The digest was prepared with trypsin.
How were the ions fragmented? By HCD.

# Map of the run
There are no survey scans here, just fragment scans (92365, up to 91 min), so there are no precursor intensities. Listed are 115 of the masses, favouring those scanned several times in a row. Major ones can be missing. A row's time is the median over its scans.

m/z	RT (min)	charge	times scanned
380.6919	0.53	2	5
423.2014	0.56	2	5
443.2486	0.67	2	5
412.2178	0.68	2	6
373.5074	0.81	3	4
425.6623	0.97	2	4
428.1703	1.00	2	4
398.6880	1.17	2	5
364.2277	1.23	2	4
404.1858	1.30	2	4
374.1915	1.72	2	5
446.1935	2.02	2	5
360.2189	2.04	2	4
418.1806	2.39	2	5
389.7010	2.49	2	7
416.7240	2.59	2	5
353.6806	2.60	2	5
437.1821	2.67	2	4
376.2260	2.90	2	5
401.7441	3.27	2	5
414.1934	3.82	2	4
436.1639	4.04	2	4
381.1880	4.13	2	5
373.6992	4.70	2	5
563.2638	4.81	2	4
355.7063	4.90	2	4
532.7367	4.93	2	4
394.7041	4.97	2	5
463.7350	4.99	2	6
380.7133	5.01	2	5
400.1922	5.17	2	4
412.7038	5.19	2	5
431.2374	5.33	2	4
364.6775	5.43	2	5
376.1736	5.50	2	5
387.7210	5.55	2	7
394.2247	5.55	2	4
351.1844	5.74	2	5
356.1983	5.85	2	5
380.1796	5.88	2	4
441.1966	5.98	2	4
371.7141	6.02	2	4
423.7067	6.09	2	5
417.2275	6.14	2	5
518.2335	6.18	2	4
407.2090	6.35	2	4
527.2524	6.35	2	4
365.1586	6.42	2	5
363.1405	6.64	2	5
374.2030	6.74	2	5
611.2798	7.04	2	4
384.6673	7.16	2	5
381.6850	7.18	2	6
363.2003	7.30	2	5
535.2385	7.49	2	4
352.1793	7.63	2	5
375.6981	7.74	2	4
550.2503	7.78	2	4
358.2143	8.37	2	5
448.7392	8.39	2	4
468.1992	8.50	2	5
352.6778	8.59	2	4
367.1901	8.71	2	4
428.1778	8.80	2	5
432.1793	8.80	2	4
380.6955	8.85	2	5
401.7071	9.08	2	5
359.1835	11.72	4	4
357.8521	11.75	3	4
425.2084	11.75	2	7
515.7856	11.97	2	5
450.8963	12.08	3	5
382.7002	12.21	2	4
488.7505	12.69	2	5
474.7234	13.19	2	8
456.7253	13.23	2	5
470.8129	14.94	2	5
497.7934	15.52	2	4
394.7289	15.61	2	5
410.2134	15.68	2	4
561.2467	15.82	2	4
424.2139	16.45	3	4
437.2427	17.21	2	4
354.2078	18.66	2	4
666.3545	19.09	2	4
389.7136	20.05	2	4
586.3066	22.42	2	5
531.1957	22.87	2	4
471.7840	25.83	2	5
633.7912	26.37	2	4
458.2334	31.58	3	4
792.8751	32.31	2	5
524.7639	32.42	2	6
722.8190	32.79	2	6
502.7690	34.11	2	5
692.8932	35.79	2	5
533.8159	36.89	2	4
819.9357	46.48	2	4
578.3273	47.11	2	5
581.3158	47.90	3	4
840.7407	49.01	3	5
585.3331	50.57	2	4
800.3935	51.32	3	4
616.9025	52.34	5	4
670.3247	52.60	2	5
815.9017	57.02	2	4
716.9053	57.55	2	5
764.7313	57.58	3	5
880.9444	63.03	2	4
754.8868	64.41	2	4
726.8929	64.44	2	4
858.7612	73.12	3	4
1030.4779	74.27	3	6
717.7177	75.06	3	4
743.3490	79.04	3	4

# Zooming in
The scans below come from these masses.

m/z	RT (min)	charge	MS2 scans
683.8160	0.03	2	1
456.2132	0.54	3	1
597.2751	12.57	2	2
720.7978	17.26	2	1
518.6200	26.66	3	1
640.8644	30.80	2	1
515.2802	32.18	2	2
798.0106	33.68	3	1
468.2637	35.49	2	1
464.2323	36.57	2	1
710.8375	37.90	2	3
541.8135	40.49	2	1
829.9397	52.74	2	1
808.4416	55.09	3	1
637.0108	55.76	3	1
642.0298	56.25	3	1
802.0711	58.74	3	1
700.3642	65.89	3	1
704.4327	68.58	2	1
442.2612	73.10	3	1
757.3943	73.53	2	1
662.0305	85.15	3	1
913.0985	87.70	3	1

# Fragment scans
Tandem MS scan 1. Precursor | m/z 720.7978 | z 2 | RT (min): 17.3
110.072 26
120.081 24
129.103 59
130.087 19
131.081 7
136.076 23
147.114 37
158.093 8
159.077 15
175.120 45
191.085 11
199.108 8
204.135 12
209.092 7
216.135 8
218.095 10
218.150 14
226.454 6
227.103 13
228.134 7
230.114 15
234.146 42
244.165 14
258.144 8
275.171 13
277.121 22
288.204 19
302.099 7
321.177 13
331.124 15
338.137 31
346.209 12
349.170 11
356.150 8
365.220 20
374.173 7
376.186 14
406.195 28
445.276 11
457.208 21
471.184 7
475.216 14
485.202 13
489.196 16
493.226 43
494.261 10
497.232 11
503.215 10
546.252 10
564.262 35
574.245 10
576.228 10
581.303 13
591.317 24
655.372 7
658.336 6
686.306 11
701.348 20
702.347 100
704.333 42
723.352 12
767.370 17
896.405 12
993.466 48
Suggested sequence: unidentified

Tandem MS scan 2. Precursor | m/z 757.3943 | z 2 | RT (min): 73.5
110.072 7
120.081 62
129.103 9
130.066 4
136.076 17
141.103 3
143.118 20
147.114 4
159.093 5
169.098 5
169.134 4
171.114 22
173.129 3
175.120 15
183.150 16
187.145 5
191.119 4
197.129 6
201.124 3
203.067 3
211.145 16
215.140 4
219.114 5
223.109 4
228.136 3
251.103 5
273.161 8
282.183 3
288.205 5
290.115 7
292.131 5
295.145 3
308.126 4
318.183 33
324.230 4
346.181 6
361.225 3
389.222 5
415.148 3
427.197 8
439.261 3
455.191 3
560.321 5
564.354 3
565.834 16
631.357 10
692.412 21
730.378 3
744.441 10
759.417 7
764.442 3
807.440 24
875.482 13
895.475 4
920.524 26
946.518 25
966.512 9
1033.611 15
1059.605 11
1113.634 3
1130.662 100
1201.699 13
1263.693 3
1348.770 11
Suggested sequence: YSGFIAMLATLGNR
Confidence: 99%
Fragment matches: 120.081 immonium F, 136.076 immonium Y, 175.120 y1, 223.109 a2, 251.103 b2, 290.115 b3-H2O, 292.131 internal-SGF, 308.126 b3, 318.183 internal-GFI, 346.181 y3, 389.222 internal-GFIA, 427.197 a4, 455.191 b4, 560.321 y5, 631.357 y6, 744.441 y7, 875.482 y8, 946.518 y9, 1059.605 y10, 1263.693 y12

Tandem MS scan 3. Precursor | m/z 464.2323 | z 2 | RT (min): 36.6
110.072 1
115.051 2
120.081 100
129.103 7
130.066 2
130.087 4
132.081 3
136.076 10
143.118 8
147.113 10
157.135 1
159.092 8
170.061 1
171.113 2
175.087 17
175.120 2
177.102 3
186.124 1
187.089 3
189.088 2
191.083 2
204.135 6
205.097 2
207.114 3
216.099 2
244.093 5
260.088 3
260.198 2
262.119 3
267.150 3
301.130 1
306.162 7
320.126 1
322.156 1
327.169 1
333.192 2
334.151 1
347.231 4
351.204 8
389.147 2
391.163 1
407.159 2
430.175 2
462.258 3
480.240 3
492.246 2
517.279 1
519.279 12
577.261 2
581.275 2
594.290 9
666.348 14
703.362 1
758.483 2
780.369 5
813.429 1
Suggested sequence: GGFFGDSIK
Confidence: 99%
Fragment matches: 115.051 b2, 120.081 immonium F, 129.103 y1-H2O, 130.087 y1-NH3, 147.113 y1, 177.102 internal-GF-CO, 205.097 internal-GF, 260.088 internal-GDS, 260.198 y2, 262.119 b3, 320.126 internal-FGD, 347.231 y3, 407.159 internal-FGDS, 462.258 y4, 519.279 y5, 666.348 y6

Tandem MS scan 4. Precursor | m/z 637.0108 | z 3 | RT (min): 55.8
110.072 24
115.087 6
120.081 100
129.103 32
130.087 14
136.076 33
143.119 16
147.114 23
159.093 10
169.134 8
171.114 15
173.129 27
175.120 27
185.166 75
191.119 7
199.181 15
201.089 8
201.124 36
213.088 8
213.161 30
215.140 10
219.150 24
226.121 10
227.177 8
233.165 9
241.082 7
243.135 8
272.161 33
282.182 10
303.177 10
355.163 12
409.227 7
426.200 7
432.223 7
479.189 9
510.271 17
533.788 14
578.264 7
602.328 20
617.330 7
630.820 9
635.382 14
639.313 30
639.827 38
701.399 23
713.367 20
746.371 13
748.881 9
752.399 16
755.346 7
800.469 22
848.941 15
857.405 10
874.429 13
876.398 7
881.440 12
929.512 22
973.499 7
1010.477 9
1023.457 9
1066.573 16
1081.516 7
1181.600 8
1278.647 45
Suggested sequence: VLSLAFPDHEVVGIEGAR
Confidence: 99%
Fragment matches: 110.072 immonium H, 120.081 immonium F, 173.129 internal-LS-CO, 175.120 y1, 185.166 a2, 201.124 internal-LS, 213.088 internal-PD, 213.161 b2, 215.140 internal-IE-CO, 243.135 internal-IE, 272.161 internal-SLA, 282.182 b3-H2O, 303.177 y3, 432.223 y4, 479.189 internal-PDHE, 533.788 y10^2, 578.264 internal-PDHEV, 602.328 y6, 630.820 y12-H2O^2, 639.827 y12^2, 701.399 y7, 713.367 y13^2, 748.881 y14^2, 800.469 y8, 848.941 y16^2, 929.512 y9, 1066.573 y10, 1181.600 y11, 1278.647 y12
Another precursor seems to contribute: VAETPQEAAEEIETYAR [z=3] - 171.114 b2, 510.271 y4, 639.313 y5, 752.399 y6, 881.440 y7, 1081.516 y9

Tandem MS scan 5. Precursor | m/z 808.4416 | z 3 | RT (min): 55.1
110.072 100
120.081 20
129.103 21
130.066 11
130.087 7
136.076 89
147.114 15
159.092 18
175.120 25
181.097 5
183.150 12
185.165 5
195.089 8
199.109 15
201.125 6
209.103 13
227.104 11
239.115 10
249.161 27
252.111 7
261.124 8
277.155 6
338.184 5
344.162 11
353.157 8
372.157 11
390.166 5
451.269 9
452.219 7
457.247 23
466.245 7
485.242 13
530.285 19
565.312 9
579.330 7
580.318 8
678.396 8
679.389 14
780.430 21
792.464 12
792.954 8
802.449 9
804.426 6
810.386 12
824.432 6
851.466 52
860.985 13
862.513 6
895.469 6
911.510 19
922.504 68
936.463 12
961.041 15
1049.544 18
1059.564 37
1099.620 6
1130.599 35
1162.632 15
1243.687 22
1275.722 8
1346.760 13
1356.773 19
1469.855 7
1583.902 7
Suggested sequence: EPYIVTHNILLAHAATVELYR
Confidence: 99%
Fragment matches: 110.072 immonium H, 136.076 immonium Y, 175.120 y1, 199.109 a2, 201.125 internal-VT, 209.103 internal-AH, 227.104 b2, 239.115 internal-TH, 249.161 internal-YI-CO, 252.111 internal-HN, 261.124 internal-PY, 277.155 internal-YI, 338.184 y2, 353.157 internal-THN, 372.157 b3-H2O, 390.166 b3, 451.269 y3, 466.245 internal-THNI, 485.242 b4-H2O, 530.285 y9^2, 580.318 y4, 780.430 y6, 802.449 prec-H2O^3, 851.466 y7, 860.985 y15^2, 911.510 y16^2, 922.504 y8, 936.463 b8-H2O, 961.041 y17^2, 1049.544 b9-H2O, 1059.564 y9, 1130.599 y10, 1162.632 b10-H2O, 1243.687 y11, 1275.722 b11-H2O, 1346.760 b12-H2O, 1356.773 y12, 1469.855 y13, 1583.902 y14

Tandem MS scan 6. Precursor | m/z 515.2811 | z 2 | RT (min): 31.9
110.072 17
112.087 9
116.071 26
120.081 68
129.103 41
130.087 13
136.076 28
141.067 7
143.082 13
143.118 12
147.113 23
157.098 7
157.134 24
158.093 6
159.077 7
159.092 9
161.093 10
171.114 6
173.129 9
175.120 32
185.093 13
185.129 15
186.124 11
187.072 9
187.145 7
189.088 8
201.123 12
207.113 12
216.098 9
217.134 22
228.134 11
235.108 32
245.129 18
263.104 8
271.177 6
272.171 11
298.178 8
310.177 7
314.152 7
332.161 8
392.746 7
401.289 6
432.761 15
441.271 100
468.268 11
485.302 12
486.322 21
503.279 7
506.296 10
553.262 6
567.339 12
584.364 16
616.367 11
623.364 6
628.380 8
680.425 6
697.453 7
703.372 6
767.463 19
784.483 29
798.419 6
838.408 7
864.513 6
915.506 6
Suggested sequence: no reliable match

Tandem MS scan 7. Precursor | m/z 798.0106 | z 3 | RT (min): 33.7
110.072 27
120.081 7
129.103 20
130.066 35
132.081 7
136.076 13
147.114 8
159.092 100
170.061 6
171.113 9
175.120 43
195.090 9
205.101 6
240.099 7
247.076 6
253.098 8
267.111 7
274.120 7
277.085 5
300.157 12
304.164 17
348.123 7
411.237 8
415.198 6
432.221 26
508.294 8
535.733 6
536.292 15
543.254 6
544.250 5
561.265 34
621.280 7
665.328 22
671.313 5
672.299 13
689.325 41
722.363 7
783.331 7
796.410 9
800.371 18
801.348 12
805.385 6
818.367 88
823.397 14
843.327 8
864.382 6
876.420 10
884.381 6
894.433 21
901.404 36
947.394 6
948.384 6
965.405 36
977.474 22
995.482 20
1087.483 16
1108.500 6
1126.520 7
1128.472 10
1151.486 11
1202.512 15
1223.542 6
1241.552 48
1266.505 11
Suggested sequence: IGEVHEGTATMDWM(ox)EQEQER
Confidence: 99%
Fragment matches: 110.072 immonium H, 159.092 immonium W, 171.113 b2, 175.120 y1, 247.076 internal-MD, 267.111 internal-HE, 277.085 internal-M(ox)E, 300.157 b3, 304.164 y2, 348.123 internal-TMD, 415.198 y3-NH3, 432.221 y3, 543.254 y4-H2O, 561.265 y4, 621.280 b12^2, 665.328 b6, 671.313 y5-H2O, 672.299 y5-NH3, 689.325 y5, 801.348 y6-NH3, 805.385 b8-H2O, 818.367 y6, 823.397 b8, 876.420 b9-H2O, 894.433 b9, 901.404 y7-CH4SO, 947.394 y7-H2O, 948.384 y7-NH3, 965.405 y7, 977.474 b10-H2O, 995.482 b10, 1087.483 y8-CH4SO, 1126.520 b11, 1151.486 y8, 1202.512 y9-CH4SO, 1223.542 b12-H2O, 1241.552 b12, 1266.505 y9

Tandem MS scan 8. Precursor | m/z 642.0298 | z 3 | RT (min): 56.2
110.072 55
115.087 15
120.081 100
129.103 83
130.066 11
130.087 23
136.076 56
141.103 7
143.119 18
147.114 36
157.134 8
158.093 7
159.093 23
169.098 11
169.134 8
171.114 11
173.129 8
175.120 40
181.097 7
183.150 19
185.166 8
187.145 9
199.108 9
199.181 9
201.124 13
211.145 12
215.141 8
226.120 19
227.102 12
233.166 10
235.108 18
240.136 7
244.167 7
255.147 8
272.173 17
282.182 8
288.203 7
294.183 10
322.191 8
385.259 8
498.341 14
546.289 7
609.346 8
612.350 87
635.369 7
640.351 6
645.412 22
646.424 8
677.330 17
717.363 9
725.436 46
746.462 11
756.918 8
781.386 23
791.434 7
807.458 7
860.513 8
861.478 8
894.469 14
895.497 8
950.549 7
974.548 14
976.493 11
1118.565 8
Suggested sequence: RLNLDIPQNNTFLLPR
Confidence: 99%
Fragment matches: 120.081 immonium F, 158.093 y1-NH3, 175.120 y1, 255.147 y2-NH3, 272.173 y2, 385.259 y3, 498.341 y4, 612.350 b5, 640.351 b11^2, 645.412 y5, 725.436 b6, 746.462 y6, 860.513 y7, 950.549 b8, 974.548 y8

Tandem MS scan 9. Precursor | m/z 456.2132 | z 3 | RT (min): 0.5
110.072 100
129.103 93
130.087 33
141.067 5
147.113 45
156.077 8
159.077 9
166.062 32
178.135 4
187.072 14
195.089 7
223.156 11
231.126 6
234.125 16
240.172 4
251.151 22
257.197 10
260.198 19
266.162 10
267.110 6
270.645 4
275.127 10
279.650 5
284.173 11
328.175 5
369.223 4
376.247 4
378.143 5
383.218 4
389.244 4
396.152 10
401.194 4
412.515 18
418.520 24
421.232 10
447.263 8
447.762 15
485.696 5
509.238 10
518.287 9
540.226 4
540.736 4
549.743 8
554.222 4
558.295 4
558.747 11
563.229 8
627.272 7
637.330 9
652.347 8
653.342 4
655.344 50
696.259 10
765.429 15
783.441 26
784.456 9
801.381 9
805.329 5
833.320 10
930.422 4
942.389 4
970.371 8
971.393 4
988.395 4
Suggested sequence: IHGEEGGEHHHK
Confidence: 99%
Fragment matches: 110.072 immonium H, 129.103 y1-H2O, 130.087 y1-NH3, 147.113 y1, 223.156 a2, 251.151 b2, 266.162 y2-H2O, 279.650 y4^2, 284.173 y2, 401.194 y7^2, 418.520 y11^3, 421.232 y3, 549.743 y10-H2O^2, 558.295 y4, 558.747 y10^2, 627.272 y11^2, 801.381 y7, 930.422 y8

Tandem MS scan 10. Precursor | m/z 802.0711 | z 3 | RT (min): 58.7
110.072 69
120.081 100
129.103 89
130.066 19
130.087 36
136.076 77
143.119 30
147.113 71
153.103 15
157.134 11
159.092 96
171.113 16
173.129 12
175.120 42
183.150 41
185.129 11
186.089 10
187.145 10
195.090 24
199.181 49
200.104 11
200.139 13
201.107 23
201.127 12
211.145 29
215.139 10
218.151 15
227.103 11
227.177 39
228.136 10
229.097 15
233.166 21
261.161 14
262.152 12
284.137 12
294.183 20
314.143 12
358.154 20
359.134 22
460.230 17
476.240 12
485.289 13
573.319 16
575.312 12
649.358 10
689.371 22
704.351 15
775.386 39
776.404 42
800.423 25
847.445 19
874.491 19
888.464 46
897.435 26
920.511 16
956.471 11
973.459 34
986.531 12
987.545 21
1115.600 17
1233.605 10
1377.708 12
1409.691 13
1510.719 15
Suggested sequence: none found

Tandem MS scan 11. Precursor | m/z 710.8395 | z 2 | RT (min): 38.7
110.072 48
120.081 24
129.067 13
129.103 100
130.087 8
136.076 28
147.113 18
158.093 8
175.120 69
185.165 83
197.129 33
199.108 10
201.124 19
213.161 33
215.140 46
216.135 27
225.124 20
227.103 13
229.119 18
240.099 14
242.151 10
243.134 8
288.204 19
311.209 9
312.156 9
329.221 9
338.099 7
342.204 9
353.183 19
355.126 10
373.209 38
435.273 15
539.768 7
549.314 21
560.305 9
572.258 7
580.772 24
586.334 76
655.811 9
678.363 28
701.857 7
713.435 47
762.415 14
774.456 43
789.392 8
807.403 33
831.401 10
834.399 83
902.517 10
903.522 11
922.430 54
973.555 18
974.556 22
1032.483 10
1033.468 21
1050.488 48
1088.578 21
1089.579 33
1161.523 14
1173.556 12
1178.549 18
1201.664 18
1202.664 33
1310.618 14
Suggested sequence: ELQQDEENFIR
Confidence: 99%
Fragment matches: 120.081 immonium F, 158.093 y1-NH3, 175.120 y1, 215.140 a2, 225.124 b2-H2O, 243.134 b2, 288.204 y2, 353.183 b3-H2O, 435.273 y3, 549.314 y4, 580.772 y9-H2O^2, 678.363 y5, 789.392 y6-H2O, 807.403 y6, 922.430 y7, 1032.483 y8-H2O, 1033.468 y8-NH3, 1050.488 y8, 1161.523 y9-NH3, 1178.549 y9
Another precursor seems to contribute: IVEVTYIHNLDGYTHPEK [z=3] - 147.113 y1, 213.161 b2, 342.204 b3, 373.209 y3, 831.401 y7, 1173.556 y10, 1310.618 y11

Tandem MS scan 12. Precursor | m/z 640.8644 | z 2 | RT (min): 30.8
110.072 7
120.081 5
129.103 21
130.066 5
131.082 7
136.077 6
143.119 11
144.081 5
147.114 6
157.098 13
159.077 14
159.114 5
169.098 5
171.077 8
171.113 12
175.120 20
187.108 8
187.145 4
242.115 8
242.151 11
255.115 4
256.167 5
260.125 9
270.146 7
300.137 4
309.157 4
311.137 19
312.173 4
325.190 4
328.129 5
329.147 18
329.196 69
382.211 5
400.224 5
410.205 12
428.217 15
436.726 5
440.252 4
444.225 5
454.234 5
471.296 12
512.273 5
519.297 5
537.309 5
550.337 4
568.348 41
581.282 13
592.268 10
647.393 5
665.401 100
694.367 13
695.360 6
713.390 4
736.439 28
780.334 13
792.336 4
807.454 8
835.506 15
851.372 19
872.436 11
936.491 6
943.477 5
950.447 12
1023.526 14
Suggested sequence: SATSVVAPPPNLK
Confidence: 99%
Fragment matches: 129.103 y1-H2O, 131.082 a2, 147.114 y1, 159.077 b2, 242.115 b3-H2O, 260.125 b3, 309.157 internal-PPN, 325.190 internal-PNL, 329.147 b4-H2O, 428.217 b5-H2O, 471.296 y4, 519.297 internal-PPPNL, 568.348 y5, 665.401 y6, 713.390 b8, 736.439 y7, 835.506 y8

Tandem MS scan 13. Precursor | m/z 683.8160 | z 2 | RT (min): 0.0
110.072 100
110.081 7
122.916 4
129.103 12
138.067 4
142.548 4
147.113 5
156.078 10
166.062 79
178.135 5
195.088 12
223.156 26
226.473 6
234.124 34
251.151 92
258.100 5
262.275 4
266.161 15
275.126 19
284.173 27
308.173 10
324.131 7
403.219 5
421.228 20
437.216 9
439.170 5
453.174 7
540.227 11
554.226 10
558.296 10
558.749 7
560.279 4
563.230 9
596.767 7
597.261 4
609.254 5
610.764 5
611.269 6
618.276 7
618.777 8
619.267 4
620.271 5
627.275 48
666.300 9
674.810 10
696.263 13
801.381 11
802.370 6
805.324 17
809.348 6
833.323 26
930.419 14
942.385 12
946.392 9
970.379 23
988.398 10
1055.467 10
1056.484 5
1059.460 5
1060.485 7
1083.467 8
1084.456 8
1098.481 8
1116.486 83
Same neutral mass as scan 9, in a different charge state. Recurring here: scan 9's y1, y2, y3, y4, y7, y8, y10^2 and y11^2.
Suggested sequence: IHGEEGGEHHHK
Confidence: 99%
Fragment matches: 110.072 immonium H, 129.103 y1-H2O, 147.113 y1, 195.088 internal-HG, 223.156 a2, 251.151 b2, 266.161 y2-H2O, 275.126 internal-HH, 284.173 y2, 308.173 b3, 324.131 internal-HGE, 403.219 y3-H2O, 421.228 y3, 437.216 b4, 453.174 internal-HGEE, 558.296 y4, 558.749 y10^2, 610.764 b11^2, 611.269 b11^2+i, 618.276 y11-H2O^2, 618.777 y11-H2O^2+i, 627.275 y11^2, 674.810 prec-H2O^2, 801.381 y7, 809.348 b8, 930.419 y8, 946.392 b9, 1055.467 a10, 1059.460 y9, 1083.467 b10, 1098.481 y10-H2O, 1116.486 y10

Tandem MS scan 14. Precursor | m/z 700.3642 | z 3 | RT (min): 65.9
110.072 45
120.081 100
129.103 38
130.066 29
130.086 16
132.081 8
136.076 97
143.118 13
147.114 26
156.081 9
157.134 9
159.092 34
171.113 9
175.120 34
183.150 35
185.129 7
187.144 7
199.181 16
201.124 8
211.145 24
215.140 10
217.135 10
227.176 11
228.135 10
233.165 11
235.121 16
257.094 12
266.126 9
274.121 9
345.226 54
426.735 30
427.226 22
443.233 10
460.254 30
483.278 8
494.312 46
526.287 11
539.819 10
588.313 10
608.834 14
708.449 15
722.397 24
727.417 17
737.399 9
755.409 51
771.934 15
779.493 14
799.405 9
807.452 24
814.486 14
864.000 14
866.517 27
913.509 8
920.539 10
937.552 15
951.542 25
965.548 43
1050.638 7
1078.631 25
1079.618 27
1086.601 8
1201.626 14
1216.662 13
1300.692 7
Suggested sequence: WSPLTDVVDGYSATLPHLK
Confidence: 99%
Fragment matches: 110.072 immonium H, 129.103 y1-H2O, 130.086 y1-NH3, 136.076 immonium Y, 147.114 y1, 159.092 immonium W, 274.121 b2, 494.312 y4, 526.287 internal-PLTDV, 708.449 y6, 779.493 y7, 799.405 b7, 866.517 y8, 913.509 y17^2, 1086.601 y10, 1201.626 y11, 1300.692 y12

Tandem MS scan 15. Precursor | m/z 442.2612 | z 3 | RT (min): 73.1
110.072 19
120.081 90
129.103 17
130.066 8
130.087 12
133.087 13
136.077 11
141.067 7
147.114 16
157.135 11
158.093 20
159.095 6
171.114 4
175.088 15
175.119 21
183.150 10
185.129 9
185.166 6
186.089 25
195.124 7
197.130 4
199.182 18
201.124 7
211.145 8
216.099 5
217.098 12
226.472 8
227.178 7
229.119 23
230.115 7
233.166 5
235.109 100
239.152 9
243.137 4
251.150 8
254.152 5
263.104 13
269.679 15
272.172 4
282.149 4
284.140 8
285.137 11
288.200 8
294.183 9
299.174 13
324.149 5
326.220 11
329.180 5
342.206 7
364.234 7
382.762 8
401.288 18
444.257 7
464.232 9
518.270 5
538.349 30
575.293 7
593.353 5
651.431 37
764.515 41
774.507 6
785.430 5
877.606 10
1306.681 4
Suggested sequence: DFNAIILHLLR
Confidence: 99%
Fragment matches: 110.072 immonium H, 120.081 immonium F, 157.135 internal-AI-CO, 158.093 y1-NH3, 159.095 y1-NH3+i, 175.119 y1, 185.129 internal-AI, 186.089 internal-NA, 199.182 internal-II-CO, 227.178 internal-II, 235.109 a2, 251.150 internal-LH, 263.104 b2, 269.679 y4^2, 288.200 y2, 299.174 internal-NAI, 326.220 y5^2, 364.234 internal-ILH, 382.762 y6^2, 401.288 y3, 538.349 y4, 651.431 y5, 764.515 y6, 877.606 y7

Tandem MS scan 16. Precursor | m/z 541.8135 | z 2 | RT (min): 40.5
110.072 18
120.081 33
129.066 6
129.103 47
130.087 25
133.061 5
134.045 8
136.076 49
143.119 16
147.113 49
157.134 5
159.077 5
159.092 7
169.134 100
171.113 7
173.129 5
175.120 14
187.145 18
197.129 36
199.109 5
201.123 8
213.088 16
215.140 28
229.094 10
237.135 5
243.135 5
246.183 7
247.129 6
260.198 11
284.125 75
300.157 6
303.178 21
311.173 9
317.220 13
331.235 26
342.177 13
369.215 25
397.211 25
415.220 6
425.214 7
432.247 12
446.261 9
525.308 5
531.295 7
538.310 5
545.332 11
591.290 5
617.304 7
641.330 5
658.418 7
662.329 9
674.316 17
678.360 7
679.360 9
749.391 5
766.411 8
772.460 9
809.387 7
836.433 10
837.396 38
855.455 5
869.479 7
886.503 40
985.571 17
Suggested sequence: PVNNLLDAVK
Confidence: 99%
Fragment matches: 129.103 y1-H2O, 130.087 y1-NH3, 147.113 y1, 169.134 a2, 197.129 b2, 246.183 y2, 300.157 internal-LDA, 311.173 b3, 317.220 y3, 342.177 internal-NNL, 415.220 y4-NH3, 425.214 b4, 432.247 y4, 545.332 y5, 658.418 y6, 749.391 b7-NH3, 766.411 b7, 772.460 y7, 869.479 y8-NH3, 886.503 y8, 985.571 y9

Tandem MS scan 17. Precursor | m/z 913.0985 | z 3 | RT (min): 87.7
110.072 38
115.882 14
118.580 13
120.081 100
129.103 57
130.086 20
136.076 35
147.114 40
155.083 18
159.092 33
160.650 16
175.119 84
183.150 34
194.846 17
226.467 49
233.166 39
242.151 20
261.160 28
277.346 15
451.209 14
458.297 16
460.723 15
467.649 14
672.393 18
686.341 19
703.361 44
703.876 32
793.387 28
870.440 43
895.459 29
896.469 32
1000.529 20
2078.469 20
Suggested sequence: no peptide assigned

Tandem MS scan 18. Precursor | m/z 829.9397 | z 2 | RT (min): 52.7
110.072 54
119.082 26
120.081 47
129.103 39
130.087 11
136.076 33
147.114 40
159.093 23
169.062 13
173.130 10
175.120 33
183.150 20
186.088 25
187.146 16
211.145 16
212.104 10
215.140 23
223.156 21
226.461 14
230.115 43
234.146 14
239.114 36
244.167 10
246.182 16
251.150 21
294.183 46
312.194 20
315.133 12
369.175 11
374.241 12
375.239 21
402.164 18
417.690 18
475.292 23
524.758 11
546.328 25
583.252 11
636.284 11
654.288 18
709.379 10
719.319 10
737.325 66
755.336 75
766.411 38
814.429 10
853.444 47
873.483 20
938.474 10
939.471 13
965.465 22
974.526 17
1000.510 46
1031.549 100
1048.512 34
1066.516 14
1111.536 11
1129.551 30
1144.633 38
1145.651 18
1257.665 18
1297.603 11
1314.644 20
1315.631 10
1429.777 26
Suggested sequence: TQGDLLGTGNIVDTVR
Confidence: 99%
Fragment matches: 175.120 y1, 212.104 b2-H2O, 230.115 b2, 375.239 y3, 402.164 b4, 873.483 y8, 939.471 b10-H2O, 974.526 y9, 1031.549 y10, 1144.633 y11, 1429.777 y14

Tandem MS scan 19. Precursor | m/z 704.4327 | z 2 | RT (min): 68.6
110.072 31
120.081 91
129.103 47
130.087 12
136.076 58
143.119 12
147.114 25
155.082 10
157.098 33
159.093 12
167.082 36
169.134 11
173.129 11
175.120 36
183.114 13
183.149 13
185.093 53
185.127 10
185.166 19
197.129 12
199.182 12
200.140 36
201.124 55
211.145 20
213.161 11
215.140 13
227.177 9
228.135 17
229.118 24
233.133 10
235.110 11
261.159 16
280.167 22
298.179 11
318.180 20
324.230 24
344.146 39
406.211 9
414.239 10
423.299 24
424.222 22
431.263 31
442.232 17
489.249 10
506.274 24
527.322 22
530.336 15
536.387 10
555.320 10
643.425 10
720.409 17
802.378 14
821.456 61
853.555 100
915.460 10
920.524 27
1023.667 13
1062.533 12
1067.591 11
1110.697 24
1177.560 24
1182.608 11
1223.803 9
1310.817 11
Suggested sequence: PSLSGIPLLVLGNK
Confidence: 99%
Fragment matches: 129.103 y1-H2O, 130.087 y1-NH3, 147.114 y1, 157.098 a2, 167.082 b2-H2O, 185.093 b2, 261.159 y2, 280.167 b3-H2O, 298.179 b3, 318.180 y3, 324.230 internal-IPL, 414.239 y4-NH3, 423.299 internal-PLLV, 424.222 b5-H2O, 431.263 y4, 442.232 b5, 527.322 a6, 530.336 y5, 536.387 internal-PLLVL, 555.320 b6, 643.425 y6, 853.555 y8, 1023.667 y10, 1110.697 y11, 1223.803 y12, 1310.817 y13

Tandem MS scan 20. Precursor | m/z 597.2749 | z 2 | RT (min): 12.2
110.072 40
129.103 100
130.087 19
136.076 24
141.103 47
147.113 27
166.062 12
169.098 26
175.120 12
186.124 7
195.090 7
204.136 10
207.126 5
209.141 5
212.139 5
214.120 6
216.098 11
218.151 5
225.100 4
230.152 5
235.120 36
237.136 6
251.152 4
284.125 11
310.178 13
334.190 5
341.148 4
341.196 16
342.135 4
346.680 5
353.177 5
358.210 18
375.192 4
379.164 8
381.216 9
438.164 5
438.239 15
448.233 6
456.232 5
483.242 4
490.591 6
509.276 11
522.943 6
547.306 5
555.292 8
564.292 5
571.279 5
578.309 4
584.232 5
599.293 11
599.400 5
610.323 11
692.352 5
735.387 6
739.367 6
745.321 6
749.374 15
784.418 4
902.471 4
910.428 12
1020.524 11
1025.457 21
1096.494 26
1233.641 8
Suggested sequence: PADGNETAGAYK
Confidence: 99%
Fragment matches: 129.103 y1-H2O, 130.087 y1-NH3, 136.076 immonium Y, 141.103 a2, 147.113 y1, 169.098 b2, 284.125 b3, 310.178 y2, 341.148 b4, 381.216 y3, 438.164 b5-NH3, 438.239 y4, 509.276 y5, 584.232 b6, 610.323 y6, 739.367 y7, 910.428 y9, 1025.457 y10, 1096.494 y11

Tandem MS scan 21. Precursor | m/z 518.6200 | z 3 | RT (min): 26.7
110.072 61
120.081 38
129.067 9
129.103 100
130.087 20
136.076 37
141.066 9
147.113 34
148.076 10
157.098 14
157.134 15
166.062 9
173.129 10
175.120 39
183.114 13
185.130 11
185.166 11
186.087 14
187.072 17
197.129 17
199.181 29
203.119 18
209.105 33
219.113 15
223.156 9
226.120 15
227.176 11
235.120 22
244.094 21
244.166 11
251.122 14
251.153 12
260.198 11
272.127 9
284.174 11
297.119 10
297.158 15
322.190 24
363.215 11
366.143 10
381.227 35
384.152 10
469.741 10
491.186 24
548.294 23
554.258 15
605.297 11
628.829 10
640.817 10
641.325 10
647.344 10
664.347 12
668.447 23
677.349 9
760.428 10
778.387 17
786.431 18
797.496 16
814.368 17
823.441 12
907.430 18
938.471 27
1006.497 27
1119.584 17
Suggested sequence: LIAHLVETEMNKR
Confidence: 50%
Other contenders: LLAHLVETEMNKR (confidence 50%)
The I/L forms fit the peaks equally well.
Fragment matches, taking the likeliest candidate: 110.072 immonium H, 175.120 y1, 199.181 a2, 227.176 b2, 322.190 internal-IAH, 491.186 internal-ETEM, 548.294 y4, 628.829 y10^2, 664.347 y11^2, 677.349 y5, 778.387 y6, 907.430 y7, 1006.497 y8, 1119.584 y9

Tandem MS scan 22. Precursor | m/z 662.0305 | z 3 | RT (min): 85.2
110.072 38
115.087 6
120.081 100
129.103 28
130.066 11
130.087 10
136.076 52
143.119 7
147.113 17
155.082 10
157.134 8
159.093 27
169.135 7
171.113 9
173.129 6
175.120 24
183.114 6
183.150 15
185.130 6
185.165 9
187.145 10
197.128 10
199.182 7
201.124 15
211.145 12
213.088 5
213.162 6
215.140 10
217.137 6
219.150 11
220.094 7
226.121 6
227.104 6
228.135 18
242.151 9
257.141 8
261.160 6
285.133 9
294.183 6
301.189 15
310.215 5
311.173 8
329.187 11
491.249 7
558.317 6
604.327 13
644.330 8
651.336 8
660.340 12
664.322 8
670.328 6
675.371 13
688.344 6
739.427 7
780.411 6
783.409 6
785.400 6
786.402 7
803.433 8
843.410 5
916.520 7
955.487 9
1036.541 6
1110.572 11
Suggested sequence: IGPEYAGPLGLLQAIADGTK
Confidence: 45%
Other contenders: IGPEYAGPLGILQALADGTK (confidence 45%)
The I/L forms fit the peaks equally well.
Fragment matches, taking the likeliest candidate: 129.103 y1-H2O, 130.087 y1-NH3, 136.076 immonium Y, 143.119 a2, 147.113 y1, 171.113 b2, 226.121 internal-AGP, 329.187 y7-H2O^2, 491.249 y5, 604.327 y6, 670.328 b7-H2O, 675.371 y7, 785.400 y8-H2O, 786.402 y8-NH3, 803.433 y8, 916.520 y9, 955.487 b10

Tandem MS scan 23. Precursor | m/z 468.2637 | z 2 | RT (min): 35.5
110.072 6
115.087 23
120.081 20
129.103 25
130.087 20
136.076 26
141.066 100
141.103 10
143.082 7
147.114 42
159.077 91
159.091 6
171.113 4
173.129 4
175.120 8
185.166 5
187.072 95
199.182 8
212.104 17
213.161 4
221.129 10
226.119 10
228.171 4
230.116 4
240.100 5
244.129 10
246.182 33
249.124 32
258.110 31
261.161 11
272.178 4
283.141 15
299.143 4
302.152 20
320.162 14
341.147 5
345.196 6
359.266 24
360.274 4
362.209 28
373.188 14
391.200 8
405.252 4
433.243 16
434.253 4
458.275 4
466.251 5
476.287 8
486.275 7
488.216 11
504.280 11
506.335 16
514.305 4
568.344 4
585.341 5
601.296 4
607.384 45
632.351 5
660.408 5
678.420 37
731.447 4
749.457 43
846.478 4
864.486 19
Suggested sequence: ADAATFLVK
Confidence: 99%
Fragment matches: 115.087 internal-AA-CO, 120.081 immonium F, 129.103 y1-H2O, 130.087 y1-NH3, 143.082 internal-AA, 147.114 y1, 159.077 a2, 185.166 internal-LV-CO, 187.072 b2, 213.161 internal-LV, 221.129 internal-TF-CO, 226.119 internal-AAT-H2O, 228.171 y2-H2O, 230.116 a3, 240.100 b3-H2O, 244.129 internal-AAT, 246.182 y2, 249.124 internal-TF, 258.110 b3, 261.161 internal-FL, 302.152 internal-ATF-H2O, 320.162 internal-ATF, 359.266 y3, 362.209 internal-TFL, 391.200 internal-AATF, 433.243 internal-ATFL, 506.335 y4, 607.384 y5, 660.408 y6-H2O, 678.420 y6, 731.447 y7-H2O, 749.457 y7, 846.478 y8-H2O, 864.486 y8

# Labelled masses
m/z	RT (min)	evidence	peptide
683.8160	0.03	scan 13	IHGEEGGEHHHK
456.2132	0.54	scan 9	IHGEEGGEHHHK
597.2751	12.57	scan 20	PADGNETAGAYK
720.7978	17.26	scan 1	unknown
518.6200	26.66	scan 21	LIAHLVETEMNKR (I or L uncertain)
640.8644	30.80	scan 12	SATSVVAPPPNLK
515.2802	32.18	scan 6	unknown
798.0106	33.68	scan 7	IGEVHEGTATMDWM(ox)EQEQER
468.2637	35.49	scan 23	ADAATFLVK
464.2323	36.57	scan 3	GGFFGDSIK
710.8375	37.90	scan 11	ELQQDEENFIR
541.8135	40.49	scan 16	PVNNLLDAVK
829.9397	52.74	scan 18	TQGDLLGTGNIVDTVR
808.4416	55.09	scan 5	EPYIVTHNILLAHAATVELYR
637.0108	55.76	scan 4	VLSLAFPDHEVVGIEGAR
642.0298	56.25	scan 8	RLNLDIPQNNTFLLPR
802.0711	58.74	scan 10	unknown
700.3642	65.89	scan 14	WSPLTDVVDGYSATLPHLK
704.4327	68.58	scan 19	PSLSGIPLLVLGNK
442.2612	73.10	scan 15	DFNAIILHLLR
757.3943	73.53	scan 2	YSGFIAMLATLGNR
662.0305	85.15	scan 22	IGPEYAGPLGLLQAIADGTK (I or L uncertain)
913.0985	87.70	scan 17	unknown